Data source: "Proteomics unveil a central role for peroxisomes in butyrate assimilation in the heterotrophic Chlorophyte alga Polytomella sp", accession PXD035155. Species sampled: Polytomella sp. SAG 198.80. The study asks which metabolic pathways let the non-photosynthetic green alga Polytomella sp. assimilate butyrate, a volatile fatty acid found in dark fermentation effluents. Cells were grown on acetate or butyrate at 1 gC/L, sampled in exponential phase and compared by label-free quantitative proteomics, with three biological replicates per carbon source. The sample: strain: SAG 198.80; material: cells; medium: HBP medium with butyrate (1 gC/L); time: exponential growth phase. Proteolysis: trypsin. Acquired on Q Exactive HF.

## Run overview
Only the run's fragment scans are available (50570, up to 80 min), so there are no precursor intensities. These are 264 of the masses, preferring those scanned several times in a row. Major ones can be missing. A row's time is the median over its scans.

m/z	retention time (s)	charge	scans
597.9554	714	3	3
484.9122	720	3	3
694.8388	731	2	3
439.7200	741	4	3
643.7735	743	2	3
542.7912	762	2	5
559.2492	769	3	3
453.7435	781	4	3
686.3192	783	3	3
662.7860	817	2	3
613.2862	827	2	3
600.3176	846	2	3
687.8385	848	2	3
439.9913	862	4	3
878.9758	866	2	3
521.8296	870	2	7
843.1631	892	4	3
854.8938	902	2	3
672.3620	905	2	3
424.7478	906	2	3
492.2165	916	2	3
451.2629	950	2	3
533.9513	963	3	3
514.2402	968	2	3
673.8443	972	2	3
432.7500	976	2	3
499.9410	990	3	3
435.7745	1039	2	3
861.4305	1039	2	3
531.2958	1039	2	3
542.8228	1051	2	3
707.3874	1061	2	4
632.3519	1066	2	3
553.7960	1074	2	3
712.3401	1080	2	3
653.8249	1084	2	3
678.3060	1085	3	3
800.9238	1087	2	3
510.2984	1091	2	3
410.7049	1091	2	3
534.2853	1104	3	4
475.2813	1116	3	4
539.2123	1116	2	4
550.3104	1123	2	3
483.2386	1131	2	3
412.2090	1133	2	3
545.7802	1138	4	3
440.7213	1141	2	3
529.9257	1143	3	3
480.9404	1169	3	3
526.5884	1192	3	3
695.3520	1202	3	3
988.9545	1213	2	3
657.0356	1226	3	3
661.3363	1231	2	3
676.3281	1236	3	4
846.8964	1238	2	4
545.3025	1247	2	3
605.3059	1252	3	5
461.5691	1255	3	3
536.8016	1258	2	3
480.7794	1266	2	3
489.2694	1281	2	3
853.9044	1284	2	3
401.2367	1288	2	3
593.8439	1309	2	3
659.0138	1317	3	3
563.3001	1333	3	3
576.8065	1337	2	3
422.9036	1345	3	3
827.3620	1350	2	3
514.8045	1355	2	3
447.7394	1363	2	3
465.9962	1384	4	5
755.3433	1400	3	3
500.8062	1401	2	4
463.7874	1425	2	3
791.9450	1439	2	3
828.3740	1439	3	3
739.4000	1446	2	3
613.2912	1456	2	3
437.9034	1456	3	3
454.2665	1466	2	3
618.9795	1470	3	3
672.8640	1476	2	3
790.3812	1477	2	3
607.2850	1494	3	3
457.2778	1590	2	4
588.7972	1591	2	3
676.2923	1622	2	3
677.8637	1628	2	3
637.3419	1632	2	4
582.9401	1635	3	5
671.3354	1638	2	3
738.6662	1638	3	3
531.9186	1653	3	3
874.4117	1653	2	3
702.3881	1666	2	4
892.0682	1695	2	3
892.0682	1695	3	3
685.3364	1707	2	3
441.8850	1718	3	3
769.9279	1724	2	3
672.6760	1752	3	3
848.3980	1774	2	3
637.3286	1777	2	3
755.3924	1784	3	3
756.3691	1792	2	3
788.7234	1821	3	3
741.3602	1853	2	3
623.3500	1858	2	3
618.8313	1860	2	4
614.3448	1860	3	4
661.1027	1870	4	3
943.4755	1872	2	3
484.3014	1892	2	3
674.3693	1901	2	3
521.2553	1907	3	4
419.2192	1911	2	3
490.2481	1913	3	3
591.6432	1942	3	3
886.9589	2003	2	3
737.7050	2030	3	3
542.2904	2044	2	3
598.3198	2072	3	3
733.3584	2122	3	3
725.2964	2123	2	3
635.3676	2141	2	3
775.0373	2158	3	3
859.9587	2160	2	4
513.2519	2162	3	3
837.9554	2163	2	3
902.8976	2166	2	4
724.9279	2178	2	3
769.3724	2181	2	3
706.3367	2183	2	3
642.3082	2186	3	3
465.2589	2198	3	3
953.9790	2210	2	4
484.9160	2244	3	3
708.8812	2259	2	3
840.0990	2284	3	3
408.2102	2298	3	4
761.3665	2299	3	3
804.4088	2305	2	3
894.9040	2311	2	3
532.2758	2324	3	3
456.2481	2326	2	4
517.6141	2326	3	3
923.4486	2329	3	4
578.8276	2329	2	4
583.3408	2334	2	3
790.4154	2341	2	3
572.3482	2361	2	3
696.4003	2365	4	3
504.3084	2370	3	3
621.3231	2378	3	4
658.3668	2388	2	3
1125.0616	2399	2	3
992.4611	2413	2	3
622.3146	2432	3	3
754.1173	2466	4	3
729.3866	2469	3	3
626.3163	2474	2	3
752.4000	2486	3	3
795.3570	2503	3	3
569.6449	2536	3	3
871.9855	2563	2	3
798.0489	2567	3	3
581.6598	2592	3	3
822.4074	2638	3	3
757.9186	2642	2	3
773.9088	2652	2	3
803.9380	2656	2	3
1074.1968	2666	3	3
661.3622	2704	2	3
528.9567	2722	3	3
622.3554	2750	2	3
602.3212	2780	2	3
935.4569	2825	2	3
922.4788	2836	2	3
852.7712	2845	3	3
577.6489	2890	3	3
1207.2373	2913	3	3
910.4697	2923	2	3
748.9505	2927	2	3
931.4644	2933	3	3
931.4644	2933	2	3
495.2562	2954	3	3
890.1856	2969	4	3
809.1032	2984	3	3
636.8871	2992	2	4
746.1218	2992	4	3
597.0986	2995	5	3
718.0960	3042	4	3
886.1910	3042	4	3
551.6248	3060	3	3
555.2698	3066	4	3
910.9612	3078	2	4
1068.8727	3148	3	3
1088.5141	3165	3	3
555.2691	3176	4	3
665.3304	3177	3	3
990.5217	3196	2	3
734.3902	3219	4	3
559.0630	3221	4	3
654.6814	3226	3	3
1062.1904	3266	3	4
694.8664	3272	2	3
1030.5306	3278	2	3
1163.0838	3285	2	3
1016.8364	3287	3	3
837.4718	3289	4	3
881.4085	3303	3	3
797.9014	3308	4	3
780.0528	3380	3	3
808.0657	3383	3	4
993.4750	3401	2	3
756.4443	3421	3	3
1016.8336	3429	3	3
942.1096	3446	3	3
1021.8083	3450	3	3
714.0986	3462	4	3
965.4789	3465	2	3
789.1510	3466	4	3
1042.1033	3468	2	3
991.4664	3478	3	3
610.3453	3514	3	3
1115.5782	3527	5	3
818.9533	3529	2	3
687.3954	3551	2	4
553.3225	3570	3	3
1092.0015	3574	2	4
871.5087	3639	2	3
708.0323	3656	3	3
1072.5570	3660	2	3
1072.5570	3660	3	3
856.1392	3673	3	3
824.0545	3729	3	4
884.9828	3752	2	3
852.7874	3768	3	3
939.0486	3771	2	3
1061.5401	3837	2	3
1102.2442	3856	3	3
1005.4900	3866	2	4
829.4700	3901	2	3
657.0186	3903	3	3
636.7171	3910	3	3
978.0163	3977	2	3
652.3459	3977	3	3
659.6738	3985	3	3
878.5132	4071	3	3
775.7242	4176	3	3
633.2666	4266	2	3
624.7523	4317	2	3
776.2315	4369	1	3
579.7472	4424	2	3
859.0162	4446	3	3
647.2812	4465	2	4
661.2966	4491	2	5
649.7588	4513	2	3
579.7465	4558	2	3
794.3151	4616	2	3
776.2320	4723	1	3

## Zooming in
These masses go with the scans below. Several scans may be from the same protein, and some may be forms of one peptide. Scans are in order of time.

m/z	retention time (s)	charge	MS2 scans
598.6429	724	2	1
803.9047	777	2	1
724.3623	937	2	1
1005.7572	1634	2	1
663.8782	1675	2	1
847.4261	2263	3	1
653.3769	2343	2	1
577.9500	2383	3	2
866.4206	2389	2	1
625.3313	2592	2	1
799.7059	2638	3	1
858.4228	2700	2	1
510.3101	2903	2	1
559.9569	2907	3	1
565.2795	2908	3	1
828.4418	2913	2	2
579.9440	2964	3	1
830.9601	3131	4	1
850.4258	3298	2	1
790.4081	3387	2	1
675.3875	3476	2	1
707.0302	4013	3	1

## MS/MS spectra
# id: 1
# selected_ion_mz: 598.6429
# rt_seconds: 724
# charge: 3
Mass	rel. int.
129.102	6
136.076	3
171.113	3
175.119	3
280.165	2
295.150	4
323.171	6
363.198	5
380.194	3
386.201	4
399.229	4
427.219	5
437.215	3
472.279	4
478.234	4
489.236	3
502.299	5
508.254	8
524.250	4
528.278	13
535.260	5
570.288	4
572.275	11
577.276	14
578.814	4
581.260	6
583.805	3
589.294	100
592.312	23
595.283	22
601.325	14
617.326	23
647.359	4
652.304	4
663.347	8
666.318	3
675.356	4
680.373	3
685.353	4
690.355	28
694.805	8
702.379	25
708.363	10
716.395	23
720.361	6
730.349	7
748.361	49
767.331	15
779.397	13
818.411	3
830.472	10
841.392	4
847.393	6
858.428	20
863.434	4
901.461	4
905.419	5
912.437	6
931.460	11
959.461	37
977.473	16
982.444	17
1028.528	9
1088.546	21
Potential peptides:
1) AIHDASIANGQVDVQQK [0.99]
Source protein: t-SNARE coiled-coil homology domain-containing protein (PPAR00522_LOCUS442, A0A7S0UIU0, Polytomella parva)
Peak labels: y4 = 502.299, y5 = 617.326, y6 = 716.395, y8 = 901.461, b4 = 437.215, b5 = 508.254, b6 = 595.283, b7 = 708.363, b8 = 779.397, b12 2+ = 589.294, y1-H2O = 129.102, y3-NH3 = 386.201, y10-NH3 2+ = 535.260, b6-H2O = 577.276, b7-H2O = 690.355, a7 = 680.373

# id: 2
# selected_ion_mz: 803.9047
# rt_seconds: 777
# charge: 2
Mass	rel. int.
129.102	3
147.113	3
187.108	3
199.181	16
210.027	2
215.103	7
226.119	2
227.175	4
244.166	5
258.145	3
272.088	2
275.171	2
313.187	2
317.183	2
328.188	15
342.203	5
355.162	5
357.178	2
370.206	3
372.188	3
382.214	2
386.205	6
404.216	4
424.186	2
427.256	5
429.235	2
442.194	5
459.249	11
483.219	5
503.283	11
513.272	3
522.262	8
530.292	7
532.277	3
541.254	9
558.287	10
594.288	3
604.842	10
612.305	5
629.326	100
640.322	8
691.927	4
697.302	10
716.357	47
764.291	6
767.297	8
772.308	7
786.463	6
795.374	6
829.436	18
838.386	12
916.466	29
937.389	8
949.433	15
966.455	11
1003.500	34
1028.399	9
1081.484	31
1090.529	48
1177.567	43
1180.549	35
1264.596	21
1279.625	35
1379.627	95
Potential peptides:
1) LIDSSSSSLSPQEQK selected as M+1 [0.90]
Source protein: SET domain-containing protein (PPAR00522_LOCUS16340, A0A7S0YJP3, Polytomella parva)
Peak labels: y1 = 147.113, y2 = 275.171, y3 = 404.216, y4 = 532.277, y5 = 629.326, y6 = 716.357, y7 = 829.436, y8 = 916.466, y9 = 1003.500, y10 = 1090.529, y11 = 1177.567, y12 = 1264.596, y13 = 1379.627, b2 = 227.175, b3 = 342.203, b4 = 429.235, y1-H2O = 129.102, y2-NH3 = 258.145, y3-H2O = 386.205, y5-NH3 = 612.305, a2 = 199.181, int. PQ = 226.119, int. PQE = 355.162, int. SPQE = 442.194, int. PQEQ = 483.219
Further peaks fit a co-eluting peptide: DVIVVDQHQEEAPK (2+, m/z 803.91): b2 = 215.103, y2 = 244.166, b3 = 328.188, b4 = 427.256, y9 = 1081.484, y11 = 1279.625

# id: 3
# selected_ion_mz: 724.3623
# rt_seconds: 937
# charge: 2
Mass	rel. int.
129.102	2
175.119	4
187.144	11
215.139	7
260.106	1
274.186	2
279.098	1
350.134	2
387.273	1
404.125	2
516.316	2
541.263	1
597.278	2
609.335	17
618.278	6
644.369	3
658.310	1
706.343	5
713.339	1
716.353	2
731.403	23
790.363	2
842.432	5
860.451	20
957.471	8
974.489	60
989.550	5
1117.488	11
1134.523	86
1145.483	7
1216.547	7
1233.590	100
Potential peptides:
1) TIVC[Carbamidomethyl]NESQEIVR [0.99]
Source protein: GST C-terminal domain-containing protein (PPAR00522_LOCUS15399, A0A7S0VA80, Polytomella parva)
Peak labels: y1 = 175.119, y2 = 274.186, y3 = 387.273, y4 = 516.316, y5 = 644.369, y6 = 731.403, y7 = 860.451, y8 = 974.489, y9 = 1134.523, y10 = 1233.590, b2 = 215.139, y7-H2O = 842.432, y8-NH3 = 957.471, y9-NH3 = 1117.488, y10-NH3 = 1216.547, a2 = 187.144, int. VC[Carbamidomethyl] = 260.106, int. C[Carbamidomethyl]NE = 404.125

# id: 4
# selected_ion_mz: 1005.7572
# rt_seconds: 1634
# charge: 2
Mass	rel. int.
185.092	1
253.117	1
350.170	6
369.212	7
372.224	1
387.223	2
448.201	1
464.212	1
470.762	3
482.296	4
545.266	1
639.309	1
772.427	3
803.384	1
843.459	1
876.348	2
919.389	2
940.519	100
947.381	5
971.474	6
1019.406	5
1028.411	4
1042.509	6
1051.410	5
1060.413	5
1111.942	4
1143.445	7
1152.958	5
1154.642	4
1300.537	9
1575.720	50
Potential peptides: none found

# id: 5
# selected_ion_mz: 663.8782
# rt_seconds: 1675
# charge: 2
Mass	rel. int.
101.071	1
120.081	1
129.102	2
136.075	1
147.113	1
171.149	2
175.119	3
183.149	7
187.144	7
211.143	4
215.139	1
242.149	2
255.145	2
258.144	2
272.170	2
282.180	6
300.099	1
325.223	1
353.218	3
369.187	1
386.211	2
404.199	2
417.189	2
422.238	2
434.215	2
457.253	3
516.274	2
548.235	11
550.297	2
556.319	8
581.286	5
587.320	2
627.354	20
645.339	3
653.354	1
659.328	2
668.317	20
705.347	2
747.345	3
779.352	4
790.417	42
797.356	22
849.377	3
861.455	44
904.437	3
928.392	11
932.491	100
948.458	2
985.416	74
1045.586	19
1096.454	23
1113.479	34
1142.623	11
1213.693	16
Potential peptides:
1) LAPIAAYAVANPR [0.99]
Source protein: Uncharacterized protein (PPAR00522_LOCUS6061, A0A7S0UVM6, Polytomella parva)
Peak labels: y1 = 175.119, y2 = 272.170, y3 = 386.211, y4 = 457.253, y5 = 556.319, y6 = 627.354, y7 = 790.417, y8 = 861.455, y9 = 932.491, y10 = 1045.586, y11 = 1142.623, b3 = 282.180, y2-NH3 = 255.145, y3-NH3 = 369.187, int. PI-CO = 183.149, int. PI = 211.143, int. AVA = 242.149, int. APIA = 353.218, int. PIAAYA = 587.320, immonium Y = 136.075
Further peaks fit a co-eluting peptide: TLQGMESFC[Carbamidomethyl]VR (2+, m/z 664.31): b2 = 215.139, y3 = 434.215, y4 = 581.286, y5 = 668.317, y6 = 797.356, y7 = 928.392, y8 = 985.416, y9 = 1113.479

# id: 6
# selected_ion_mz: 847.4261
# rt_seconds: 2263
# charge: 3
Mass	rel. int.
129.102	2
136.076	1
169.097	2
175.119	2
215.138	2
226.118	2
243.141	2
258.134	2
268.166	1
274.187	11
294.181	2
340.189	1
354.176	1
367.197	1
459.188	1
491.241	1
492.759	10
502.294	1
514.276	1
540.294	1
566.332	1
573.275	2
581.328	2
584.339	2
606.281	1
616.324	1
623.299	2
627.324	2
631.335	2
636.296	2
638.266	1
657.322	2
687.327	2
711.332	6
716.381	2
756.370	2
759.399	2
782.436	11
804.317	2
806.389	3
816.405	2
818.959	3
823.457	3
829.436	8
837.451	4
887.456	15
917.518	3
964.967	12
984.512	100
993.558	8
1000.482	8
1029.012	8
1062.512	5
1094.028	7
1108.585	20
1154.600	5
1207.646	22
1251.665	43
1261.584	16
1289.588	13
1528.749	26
Potential peptides: unassigned

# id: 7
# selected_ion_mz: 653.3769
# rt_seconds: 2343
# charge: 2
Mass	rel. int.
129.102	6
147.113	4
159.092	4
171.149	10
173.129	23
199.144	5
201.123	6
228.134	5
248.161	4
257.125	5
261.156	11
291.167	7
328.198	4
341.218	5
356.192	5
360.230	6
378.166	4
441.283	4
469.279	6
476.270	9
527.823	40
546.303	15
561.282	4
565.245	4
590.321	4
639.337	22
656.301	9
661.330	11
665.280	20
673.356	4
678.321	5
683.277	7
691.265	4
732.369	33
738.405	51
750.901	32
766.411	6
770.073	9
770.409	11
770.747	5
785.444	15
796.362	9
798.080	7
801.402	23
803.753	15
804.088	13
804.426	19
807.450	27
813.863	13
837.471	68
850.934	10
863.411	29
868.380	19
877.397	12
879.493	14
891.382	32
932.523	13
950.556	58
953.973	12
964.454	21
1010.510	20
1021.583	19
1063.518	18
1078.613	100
Potential peptides:
1) GAVGALVVYDITK [0.99]
Source protein: Uncharacterized protein (PPAR00522_LOCUS6464, A0A7S0YH17, Polytomella parva)
Peak labels: y1 = 147.113, y2 = 248.161, y4 = 476.270, y5 = 639.337, y6 = 738.405, y7 = 837.471, y8 = 950.556, y9 = 1021.583, y10 = 1078.613, b3 = 228.134, b5 = 356.192, b6 = 469.279, y1-H2O = 129.102, a5 = 328.198, a6 = 441.283, int. VGAL = 341.218, int. VYD = 378.166

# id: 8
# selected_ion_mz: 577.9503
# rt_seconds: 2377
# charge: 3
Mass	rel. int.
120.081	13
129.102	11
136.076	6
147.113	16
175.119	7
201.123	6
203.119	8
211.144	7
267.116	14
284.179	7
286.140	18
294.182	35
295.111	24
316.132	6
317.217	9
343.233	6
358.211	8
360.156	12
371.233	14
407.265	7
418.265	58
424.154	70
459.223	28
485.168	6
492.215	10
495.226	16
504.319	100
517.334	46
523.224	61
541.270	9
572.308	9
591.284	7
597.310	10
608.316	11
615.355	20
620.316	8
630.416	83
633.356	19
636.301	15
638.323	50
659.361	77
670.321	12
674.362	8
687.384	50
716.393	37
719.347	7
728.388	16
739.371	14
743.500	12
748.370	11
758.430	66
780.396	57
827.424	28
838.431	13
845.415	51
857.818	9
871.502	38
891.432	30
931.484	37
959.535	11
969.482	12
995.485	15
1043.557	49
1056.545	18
Potential peptides:
1) M[Oxidation]FEVLTSQM[Oxidation]EPLFK [0.99]
Source protein: Plastid triose phosphate isomerase (A6XGS7, Polytomella parva)
Peak labels: y1 = 147.113, y2 = 294.182, y3 = 407.265, y4 = 504.319, y5 = 633.356, y6 = 780.396, y8 = 995.485, b2 = 295.111, b3 = 424.154, b4 = 523.224, b5 = 636.301, y1-H2O = 129.102, y5-H2O = 615.355, y6-CH4SO = 716.393, y7-NH3 = 891.432, y8-CH4SO = 931.484, b3-CH4SO = 360.156, b4-CH4SO = 459.223, b5-CH4SO = 572.308, b6-H2O = 719.347, a2 = 267.116, a4 = 495.226, a5 = 608.316, int. PLF = 358.211, immonium F = 120.081
Further peaks fit a co-eluting peptide: IGDIVGAGWIR (2+, m/z 578.83): y1 = 175.119, b3 = 286.140, y6 = 659.361, y7 = 758.430, y10 = 1043.557

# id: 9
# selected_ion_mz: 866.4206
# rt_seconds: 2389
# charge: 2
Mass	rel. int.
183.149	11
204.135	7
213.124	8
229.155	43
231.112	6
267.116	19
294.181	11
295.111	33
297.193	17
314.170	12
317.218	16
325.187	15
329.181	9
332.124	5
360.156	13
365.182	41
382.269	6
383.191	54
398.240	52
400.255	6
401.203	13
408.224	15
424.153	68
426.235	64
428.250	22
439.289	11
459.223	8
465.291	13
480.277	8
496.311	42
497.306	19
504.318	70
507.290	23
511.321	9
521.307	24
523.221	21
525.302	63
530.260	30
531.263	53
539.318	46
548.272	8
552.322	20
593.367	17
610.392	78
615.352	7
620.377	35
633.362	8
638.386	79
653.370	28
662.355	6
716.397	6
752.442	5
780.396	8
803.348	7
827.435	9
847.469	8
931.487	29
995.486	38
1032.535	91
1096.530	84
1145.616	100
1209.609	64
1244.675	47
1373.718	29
Same neutral mass as scan 8, in a different charge state and at about the same time. Recurring here: that scan's b2, b3, b4, y2, y4, y5, y6 and y8.
Potential peptides:
1) M[Oxidation]FEVLTSQM[Oxidation]EPLFK [0.99]
Source protein: Plastid triose phosphate isomerase (A6XGS7, Polytomella parva)
Peak labels: y2 = 294.181, y4 = 504.318, y5 = 633.362, y6 = 780.396, y8 = 995.486, y9 = 1096.530, y10 = 1209.609, b2 = 295.111, b3 = 424.153, b4 = 523.221, y5-H2O = 615.352, y6-CH4SO = 716.397, y8-CH4SO = 931.487, y9-CH4SO = 1032.535, y10-CH4SO = 1145.616, b2-CH4SO = 231.112, b3-CH4SO = 360.156, b4-CH4SO = 459.223, a2 = 267.116

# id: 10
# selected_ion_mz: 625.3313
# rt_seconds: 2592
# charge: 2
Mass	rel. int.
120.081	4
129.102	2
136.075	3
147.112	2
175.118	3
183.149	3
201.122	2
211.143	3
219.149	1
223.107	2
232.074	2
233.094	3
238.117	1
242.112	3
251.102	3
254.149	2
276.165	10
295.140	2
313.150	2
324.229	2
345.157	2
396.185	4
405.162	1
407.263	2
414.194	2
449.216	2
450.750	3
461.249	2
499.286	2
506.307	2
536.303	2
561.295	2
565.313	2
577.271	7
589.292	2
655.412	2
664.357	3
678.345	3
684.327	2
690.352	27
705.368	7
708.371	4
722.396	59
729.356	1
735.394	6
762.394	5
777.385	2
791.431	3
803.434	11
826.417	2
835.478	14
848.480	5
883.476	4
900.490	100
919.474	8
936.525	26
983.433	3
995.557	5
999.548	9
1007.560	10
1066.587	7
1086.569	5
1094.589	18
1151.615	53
Potential peptides:
1) YSVPILWDTR [0.99]
Source protein: GST C-terminal domain-containing protein (PPAR00522_LOCUS15399, A0A7S0VA80, Polytomella parva)
Peak labels: y1 = 175.118, y2 = 276.165, y4 = 577.271, y5 = 690.352, y6 = 803.434, y7 = 900.490, y7 2+ = 450.750, y8 = 999.548, b2 = 251.102, b2-H2O = 233.094, a2 = 223.107, int. PIL = 324.229, immonium Y = 136.075

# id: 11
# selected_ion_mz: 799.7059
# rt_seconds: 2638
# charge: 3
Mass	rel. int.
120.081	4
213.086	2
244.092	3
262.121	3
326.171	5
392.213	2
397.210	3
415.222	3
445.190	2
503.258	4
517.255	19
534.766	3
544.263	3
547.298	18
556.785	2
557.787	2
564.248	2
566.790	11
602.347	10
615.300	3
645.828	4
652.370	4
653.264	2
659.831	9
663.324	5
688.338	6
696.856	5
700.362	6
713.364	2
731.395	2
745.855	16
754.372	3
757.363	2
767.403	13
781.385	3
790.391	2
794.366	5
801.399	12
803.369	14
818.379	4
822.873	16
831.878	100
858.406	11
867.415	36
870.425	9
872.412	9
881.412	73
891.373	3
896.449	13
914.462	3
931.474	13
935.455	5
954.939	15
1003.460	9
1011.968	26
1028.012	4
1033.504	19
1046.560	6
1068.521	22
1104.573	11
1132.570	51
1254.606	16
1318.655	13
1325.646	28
Potential peptides: not identified

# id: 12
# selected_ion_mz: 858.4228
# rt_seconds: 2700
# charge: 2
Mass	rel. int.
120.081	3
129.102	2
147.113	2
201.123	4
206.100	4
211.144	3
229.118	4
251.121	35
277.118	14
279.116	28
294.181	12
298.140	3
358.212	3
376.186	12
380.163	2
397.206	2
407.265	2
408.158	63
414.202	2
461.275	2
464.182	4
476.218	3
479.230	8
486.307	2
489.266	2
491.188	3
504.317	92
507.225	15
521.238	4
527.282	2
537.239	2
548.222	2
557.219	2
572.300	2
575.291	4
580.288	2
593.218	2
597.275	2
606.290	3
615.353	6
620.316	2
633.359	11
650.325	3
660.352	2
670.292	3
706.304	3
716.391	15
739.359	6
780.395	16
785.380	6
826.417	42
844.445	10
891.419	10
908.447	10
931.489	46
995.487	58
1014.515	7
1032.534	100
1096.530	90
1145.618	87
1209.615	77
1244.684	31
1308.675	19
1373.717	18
Relative to scan 9, the neutral mass is about 16.00 Da lighter. Recurring here: that scan's y2, y4, y5, y6, y8, y9 and y10. Moved by the same mass: scan 9's b2 to 279.116, b3 to 408.158, b4 to 507.225.
Potential peptides:
1) MFEVLTSQM[Oxidation]EPLFK [0.99]
Source protein: Plastid triose phosphate isomerase (A6XGS7, Polytomella parva)
Peak labels: y1 = 147.113, y2 = 294.181, y3 = 407.265, y4 = 504.317, y5 = 633.359, y6 = 780.395, y7 = 908.447, y8 = 995.487, y9 = 1096.530, y10 = 1209.615, y11 = 1308.675, b2 = 279.116, b3 = 408.158, b4 = 507.225, b5 = 620.316, y1-H2O = 129.102, y4-H2O = 486.307, y5-H2O = 615.353, y6-CH4SO = 716.391, y7-NH3 = 891.419, y8-CH4SO = 931.489, y9-CH4SO = 1032.534, y10-CH4SO = 1145.618, y11-CH4SO = 1244.684, a2 = 251.121, a3 = 380.163, a4 = 479.230, p-CH4SO 2+ = 826.417, int. EV-CO = 201.123, int. PL = 211.144, int. EV = 229.118, int. FE = 277.118, int. PLF = 358.212, int. FEV = 376.186, int. TSQM[Oxidation] = 464.182, int. FEVL = 489.266, immonium F = 120.081

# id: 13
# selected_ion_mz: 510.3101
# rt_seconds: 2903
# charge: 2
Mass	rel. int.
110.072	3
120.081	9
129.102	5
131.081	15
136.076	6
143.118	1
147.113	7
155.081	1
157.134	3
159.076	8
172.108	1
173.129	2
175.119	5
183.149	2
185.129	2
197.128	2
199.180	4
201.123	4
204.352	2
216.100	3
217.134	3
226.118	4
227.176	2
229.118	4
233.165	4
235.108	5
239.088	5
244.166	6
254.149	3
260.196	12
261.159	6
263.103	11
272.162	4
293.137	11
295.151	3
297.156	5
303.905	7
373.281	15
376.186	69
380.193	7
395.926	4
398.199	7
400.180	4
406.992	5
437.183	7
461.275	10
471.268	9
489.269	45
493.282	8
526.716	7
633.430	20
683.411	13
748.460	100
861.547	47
Potential peptides:
1) SAIDFILLK [0.99]
Source protein: Serine aminopeptidase S33 domain-containing protein (PPAR00522_LOCUS21020, A0A7S0VNT9, Polytomella parva)
Peak labels: y1 = 147.113, y2 = 260.196, y3 = 373.281, y5 = 633.430, y6 = 748.460, y7 = 861.547, b2 = 159.076, b3 = 272.162, y1-H2O = 129.102, b3-H2O = 254.149, a2 = 131.081, a3 = 244.166, int. AI-CO = 157.134, int. AI = 185.129, int. IL-CO = 199.180, int. ID-CO = 201.123, int. IL = 227.176, int. ID = 229.118, int. FI-CO = 233.165, int. DF-CO = 235.108, int. FI = 261.159, int. DF = 263.103, int. IDF = 376.186, int. IDFI = 489.269, immonium F = 120.081

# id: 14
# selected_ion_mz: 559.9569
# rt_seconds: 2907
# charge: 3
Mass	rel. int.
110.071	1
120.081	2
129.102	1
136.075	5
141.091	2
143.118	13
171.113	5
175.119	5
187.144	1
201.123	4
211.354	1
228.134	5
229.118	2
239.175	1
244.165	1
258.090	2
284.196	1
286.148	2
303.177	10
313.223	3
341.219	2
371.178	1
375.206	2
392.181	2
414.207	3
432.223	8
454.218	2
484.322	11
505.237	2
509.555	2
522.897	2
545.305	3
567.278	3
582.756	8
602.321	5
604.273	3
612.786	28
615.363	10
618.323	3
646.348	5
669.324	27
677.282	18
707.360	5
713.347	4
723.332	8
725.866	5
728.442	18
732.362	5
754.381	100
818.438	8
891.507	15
Potential peptides:
1) GLGIIPC[Carbamidomethyl]IGETLEQR + a sodium ion in place of a proton (+21.982 Da) (site open) [0.90]
Source protein: Plastid triose phosphate isomerase (A6XGS7, Polytomella parva)
Peak labels: y1 = 175.119, y2 = 303.177, y3 = 432.223, y4 = 545.305, y5 = 646.348, y10 2+ = 612.786, y11 2+ = 669.324, y12 2+ = 725.866, y13 2+ = 754.381, b2 = 171.113, b3 = 228.134, b4 = 341.219, y2-NH3 = 286.148, y3-H2O = 414.207, y10-NH3 2+ = 604.273, a2 = 143.118, a4 = 313.223, int. PC[Carbamidomethyl] = 258.090, int. LGI = 284.196, int. IPC[Carbamidomethyl] = 371.178

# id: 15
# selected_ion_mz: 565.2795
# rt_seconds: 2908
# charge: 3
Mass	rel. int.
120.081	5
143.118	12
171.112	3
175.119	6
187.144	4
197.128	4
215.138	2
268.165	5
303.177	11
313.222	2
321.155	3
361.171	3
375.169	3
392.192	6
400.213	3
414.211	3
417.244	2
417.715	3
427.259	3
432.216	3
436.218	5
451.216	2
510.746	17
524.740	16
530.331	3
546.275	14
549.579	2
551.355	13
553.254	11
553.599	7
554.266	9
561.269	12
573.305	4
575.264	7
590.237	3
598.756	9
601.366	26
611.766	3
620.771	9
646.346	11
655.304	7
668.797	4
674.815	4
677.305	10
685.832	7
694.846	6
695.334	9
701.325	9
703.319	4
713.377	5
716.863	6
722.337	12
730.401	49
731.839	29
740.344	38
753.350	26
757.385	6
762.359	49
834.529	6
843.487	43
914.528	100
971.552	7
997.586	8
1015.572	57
Compared with scan 14, the neutral mass is about 15.97 Da heavier. The peaks in common include scan 14's b2, y1, y2, y3 and y5. Moved by the same mass, divided by the ion's charge: that scan's y10 2+ to 620.771, y11 2+ to 677.305, y13 2+ to 762.359.
Potential peptides:
1) GLGIIPC[Carbamidomethyl]IGETLEQR, carrying a calcium ion in place of two protons (+37.947 Da) at an undetermined site [0.90]
Source protein: Plastid triose phosphate isomerase (A6XGS7, Polytomella parva)
Peak labels: y1 = 175.119, y2 = 303.177, y3 = 432.216, y5 = 646.346, y10 2+ = 620.771, y11 2+ = 677.305, y13 2+ = 762.359, y14 3+ = 546.275, b2 = 171.112, b6 = 551.355, y3-H2O = 414.211, y10-H2O 2+ = 611.766, y11-NH3 2+ = 668.797, y13-H2O 2+ = 753.350, a2 = 143.118

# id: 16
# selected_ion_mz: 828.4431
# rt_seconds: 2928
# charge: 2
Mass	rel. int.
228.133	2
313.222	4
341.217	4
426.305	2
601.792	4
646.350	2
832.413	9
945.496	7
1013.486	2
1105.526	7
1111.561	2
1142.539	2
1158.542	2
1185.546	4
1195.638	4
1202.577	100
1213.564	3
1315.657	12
Compared with scan 14, this peptide measures about 21.98 Da lighter. The peaks in common include scan 14's b3, b4 and y5. Shifted by that mass, divided by the ion's charge: that scan's y10 2+ to 601.792.
Potential peptides:
1) GLGIIPC[Carbamidomethyl]IGETLEQR [0.99]
Source protein: Plastid triose phosphate isomerase (A6XGS7, Polytomella parva)
Peak labels: y5 = 646.350, y7 = 832.413, y8 = 945.496, y9 = 1105.526, y10 = 1202.577, y10 2+ = 601.792, y11 = 1315.657, b3 = 228.133, b4 = 341.217, y10-NH3 = 1185.546, a4 = 313.222

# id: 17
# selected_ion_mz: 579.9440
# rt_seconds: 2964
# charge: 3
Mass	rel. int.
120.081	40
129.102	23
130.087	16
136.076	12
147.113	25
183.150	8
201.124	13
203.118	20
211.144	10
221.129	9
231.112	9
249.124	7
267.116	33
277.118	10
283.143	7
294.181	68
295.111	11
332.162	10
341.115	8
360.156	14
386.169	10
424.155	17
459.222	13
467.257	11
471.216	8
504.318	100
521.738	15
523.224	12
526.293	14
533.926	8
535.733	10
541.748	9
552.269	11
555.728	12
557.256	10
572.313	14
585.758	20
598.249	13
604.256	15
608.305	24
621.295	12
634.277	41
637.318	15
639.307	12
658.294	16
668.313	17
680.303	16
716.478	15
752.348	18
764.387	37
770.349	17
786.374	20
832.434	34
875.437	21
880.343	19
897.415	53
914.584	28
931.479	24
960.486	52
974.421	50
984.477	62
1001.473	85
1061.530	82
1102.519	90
Potential peptides: unassigned

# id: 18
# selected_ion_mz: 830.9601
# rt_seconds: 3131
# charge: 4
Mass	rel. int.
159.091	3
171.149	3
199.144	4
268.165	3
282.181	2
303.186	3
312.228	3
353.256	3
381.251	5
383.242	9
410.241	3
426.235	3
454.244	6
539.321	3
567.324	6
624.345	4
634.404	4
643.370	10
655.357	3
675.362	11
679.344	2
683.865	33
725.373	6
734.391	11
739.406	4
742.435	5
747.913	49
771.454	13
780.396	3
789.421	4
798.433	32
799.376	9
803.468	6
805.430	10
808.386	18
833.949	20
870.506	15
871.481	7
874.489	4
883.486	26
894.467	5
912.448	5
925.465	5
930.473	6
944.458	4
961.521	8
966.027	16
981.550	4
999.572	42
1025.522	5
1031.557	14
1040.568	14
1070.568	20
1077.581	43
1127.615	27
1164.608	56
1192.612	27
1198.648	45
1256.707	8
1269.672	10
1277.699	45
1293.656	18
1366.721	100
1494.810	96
Potential peptides:
1) VVIAYEPVWAIGTGVVATPAQAQEVHAFLRK [0.99]
Source protein: Plastid triose phosphate isomerase (A6XGS7, Polytomella parva)
Peak labels: y4 2+ = 282.181, y5 = 634.404, y6 = 771.454, y8 = 999.572, y9 = 1127.615, y10 = 1198.648, y13 = 1494.810, y13 2+ = 747.913, y14 2+ = 798.433, y15 2+ = 833.949, y16 2+ = 883.486, y18 2+ = 961.521, y20 2+ = 1040.568, b2 = 199.144, b3 = 312.228, b6 = 675.362, b8 = 871.481, y8-H2O = 981.550, y11-NH3 2+ = 655.357, y13-NH3 2+ = 739.406, y14-H2O 2+ = 789.421, y16-H2O 2+ = 874.489, y20-H2O 2+ = 1031.557, a2 = 171.149, int. PVWA = 454.244, int. PVWAI = 567.324, int. PVWAIG = 624.345, immonium W = 159.091

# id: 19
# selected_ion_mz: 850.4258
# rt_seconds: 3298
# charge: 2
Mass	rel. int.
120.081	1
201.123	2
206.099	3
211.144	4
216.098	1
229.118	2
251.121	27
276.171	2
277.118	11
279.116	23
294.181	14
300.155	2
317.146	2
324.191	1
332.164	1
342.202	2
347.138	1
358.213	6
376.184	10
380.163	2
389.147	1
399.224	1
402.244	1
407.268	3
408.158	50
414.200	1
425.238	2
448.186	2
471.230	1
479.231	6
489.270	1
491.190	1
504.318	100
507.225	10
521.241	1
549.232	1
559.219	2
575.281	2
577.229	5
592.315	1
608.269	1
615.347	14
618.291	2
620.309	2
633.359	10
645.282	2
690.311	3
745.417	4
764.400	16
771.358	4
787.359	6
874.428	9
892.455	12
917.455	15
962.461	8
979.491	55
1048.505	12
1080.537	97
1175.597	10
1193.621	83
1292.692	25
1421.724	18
Relative to scan 12, the neutral mass is about 15.99 Da lighter. Shared peaks include that scan's b2, b3, b4, b5, y2, y3, y4 and y5. Shifted by that mass: scan 12's y6 to 764.400, y7 to 892.455, y8 to 979.491, y9 to 1080.537, y10 to 1193.621.
Potential peptides:
1) MFEVLTSQMEPLFK [0.99]
Source protein: Plastid triose phosphate isomerase (A6XGS7, Polytomella parva)
Peak labels: y2 = 294.181, y3 = 407.268, y4 = 504.318, y5 = 633.359, y6 = 764.400, y7 = 892.455, y8 = 979.491, y9 = 1080.537, y10 = 1193.621, y11 = 1292.692, y12 = 1421.724, b2 = 279.116, b3 = 408.158, b4 = 507.225, b5 = 620.309, y2-H2O = 276.171, y5-H2O = 615.347, y8-NH3 = 962.461, a2 = 251.121, a3 = 380.163, a4 = 479.231, a5 = 592.315, int. EV-CO = 201.123, int. PL = 211.144, int. SQ = 216.098, int. EV = 229.118, int. FE = 277.118, int. TSQ = 317.146, int. EVL-H2O = 324.191, int. EVL = 342.202, int. SQM = 347.138, int. PLF = 358.213, int. FEV = 376.184, int. QME = 389.147, int. TSQM = 448.186, int. MEPL = 471.230, int. FEVL = 489.270, immonium F = 120.081

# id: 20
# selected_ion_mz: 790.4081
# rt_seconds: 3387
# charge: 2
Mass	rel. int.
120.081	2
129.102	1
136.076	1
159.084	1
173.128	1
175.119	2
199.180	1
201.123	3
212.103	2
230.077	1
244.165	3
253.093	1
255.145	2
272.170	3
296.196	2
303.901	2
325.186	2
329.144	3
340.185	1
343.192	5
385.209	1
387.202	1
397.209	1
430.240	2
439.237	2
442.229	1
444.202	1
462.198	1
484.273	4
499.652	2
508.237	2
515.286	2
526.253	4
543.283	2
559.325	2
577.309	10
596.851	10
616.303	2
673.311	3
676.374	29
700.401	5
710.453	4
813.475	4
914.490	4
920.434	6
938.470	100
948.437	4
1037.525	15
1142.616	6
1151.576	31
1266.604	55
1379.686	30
Potential peptides:
1) VTLDNVFDVFSAPR [0.99]
Source protein: Uncharacterized protein (PPAR00522_LOCUS6061, A0A7S0UVM6, Polytomella parva)
Peak labels: y1 = 175.119, y2 = 272.170, y4 = 430.240, y5 = 577.309, y6 = 676.374, y8 = 938.470, y9 = 1037.525, y10 = 1151.576, y11 = 1266.604, y12 = 1379.686, b2 = 201.123, b5 = 543.283, y2-NH3 = 255.145, y7-H2O 2+ = 387.202, b3-H2O = 296.196, b5-NH3 = 526.253, a2 = 173.128, int. DN = 230.077, int. DNV = 329.144, int. LDNV = 442.229, immonium F = 120.081

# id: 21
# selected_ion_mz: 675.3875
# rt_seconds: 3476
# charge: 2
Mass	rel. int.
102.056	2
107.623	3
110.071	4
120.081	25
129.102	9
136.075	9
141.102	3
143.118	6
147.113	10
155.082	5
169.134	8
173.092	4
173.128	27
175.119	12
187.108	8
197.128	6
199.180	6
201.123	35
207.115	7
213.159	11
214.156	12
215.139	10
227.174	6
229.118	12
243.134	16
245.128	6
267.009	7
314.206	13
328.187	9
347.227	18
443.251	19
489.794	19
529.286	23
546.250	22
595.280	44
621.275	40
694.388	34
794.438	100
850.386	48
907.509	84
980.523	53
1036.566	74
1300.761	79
Potential peptides:
1) SLLELFNSVSLK [0.99]
Source protein: R3H domain-containing protein (PPAR00522_LOCUS5020, A0A7S0YCG1, Polytomella parva)
Peak labels: y1 = 147.113, y3 = 347.227, y7 = 794.438, y8 = 907.509, y9 = 1036.566, b2 = 201.123, b3 = 314.206, b4 = 443.251, y1-H2O = 129.102, a2 = 173.128, int. SV = 187.108, int. LL-CO = 199.180, int. LE-CO = 215.139, int. LL = 227.174, int. LE = 243.134, immonium E = 102.056, immonium F = 120.081

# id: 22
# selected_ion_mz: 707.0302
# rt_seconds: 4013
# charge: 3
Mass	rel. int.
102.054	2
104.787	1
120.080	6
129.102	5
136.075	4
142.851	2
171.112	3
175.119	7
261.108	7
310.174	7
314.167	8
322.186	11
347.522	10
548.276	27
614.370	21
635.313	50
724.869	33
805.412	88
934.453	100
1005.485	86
Potential peptides:
1) ELC[Carbamidomethyl]TILEAALAEVASPEFR [0.90]
Source protein: Pumilio domain-containing protein NOP9 (PPAR00522_LOCUS7727, A0A7S0UYJ8, Polytomella parva)
Peak labels: y1 = 175.119, y2 = 322.186, y4 = 548.276, y5 = 635.313, y7 = 805.412, y8 = 934.453, y9 = 1005.485, a1 = 102.054, int. VA = 171.112, int. LEA = 314.167, immonium F = 120.080

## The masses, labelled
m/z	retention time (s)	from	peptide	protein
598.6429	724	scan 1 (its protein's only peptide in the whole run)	AIHDASIANGQVDVQQK	t-SNARE coiled-coil homology domain-containing protein (A0A7S0UIU0) (rests on one peptide)
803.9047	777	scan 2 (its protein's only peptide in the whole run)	LIDSSSSSLSPQEQK selected as M+1	SET domain-containing protein (A0A7S0YJP3) (rests on one peptide)
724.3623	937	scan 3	TIVC[Carbamidomethyl]NESQEIVR	GST C-terminal domain-containing protein (A0A7S0VA80)
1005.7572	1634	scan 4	unassigned	-
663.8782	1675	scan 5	LAPIAAYAVANPR	Uncharacterized protein (A0A7S0UVM6)
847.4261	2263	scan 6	unassigned	-
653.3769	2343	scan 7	GAVGALVVYDITK	Uncharacterized protein (A0A7S0YH17)
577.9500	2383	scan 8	M[Oxidation]FEVLTSQM[Oxidation]EPLFK	Plastid triose phosphate isomerase (A6XGS7)
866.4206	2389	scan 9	M[Oxidation]FEVLTSQM[Oxidation]EPLFK	Plastid triose phosphate isomerase (A6XGS7)
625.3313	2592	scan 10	YSVPILWDTR	GST C-terminal domain-containing protein (A0A7S0VA80)
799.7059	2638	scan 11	unassigned	-
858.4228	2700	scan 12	MFEVLTSQM[Oxidation]EPLFK	Plastid triose phosphate isomerase (A6XGS7)
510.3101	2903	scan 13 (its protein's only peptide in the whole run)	SAIDFILLK	Serine aminopeptidase S33 domain-containing protein (A0A7S0VNT9) (rests on one peptide)
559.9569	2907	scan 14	GLGIIPC[Carbamidomethyl]IGETLEQR and a sodium ion in place of a proton (+21.982 Da), position not fixed by the fragments	Plastid triose phosphate isomerase (A6XGS7)
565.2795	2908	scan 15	GLGIIPC[Carbamidomethyl]IGETLEQR + a calcium ion in place of two protons (+37.947 Da) (site open)	Plastid triose phosphate isomerase (A6XGS7)
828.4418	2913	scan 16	GLGIIPC[Carbamidomethyl]IGETLEQR	Plastid triose phosphate isomerase (A6XGS7)
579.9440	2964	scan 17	unassigned	-
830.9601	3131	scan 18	VVIAYEPVWAIGTGVVATPAQAQEVHAFLRK	Plastid triose phosphate isomerase (A6XGS7)
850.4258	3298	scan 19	MFEVLTSQMEPLFK	Plastid triose phosphate isomerase (A6XGS7)
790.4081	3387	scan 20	VTLDNVFDVFSAPR	Uncharacterized protein (A0A7S0UVM6)
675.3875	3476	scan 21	SLLELFNSVSLK	R3H domain-containing protein (A0A7S0YCG1)
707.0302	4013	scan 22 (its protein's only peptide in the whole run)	ELC[Carbamidomethyl]TILEAALAEVASPEFR	Pumilio domain-containing protein NOP9 (A0A7S0UYJ8) (rests on one peptide)

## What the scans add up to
- Scans 3 and 10: 2 peptides of GST C-terminal domain-containing protein (PPAR00522_LOCUS15399, A0A7S0VA80, Polytomella parva). These scans cover residues 164-173 and 176-187 of its 360 residues.
- Scans 5 and 20: 2 peptides of Uncharacterized protein (PPAR00522_LOCUS6061, A0A7S0UVM6, Polytomella parva). These scans cover residues 120-132 and 195-208 of its 480 residues.
- Scans 8, 9, 12, 14, 15, 16, 18 and 19: 3 peptides of Plastid triose phosphate isomerase (A6XGS7, Polytomella parva). These scans cover residues 154-168, 173-186 and 194-224 of its 226 residues.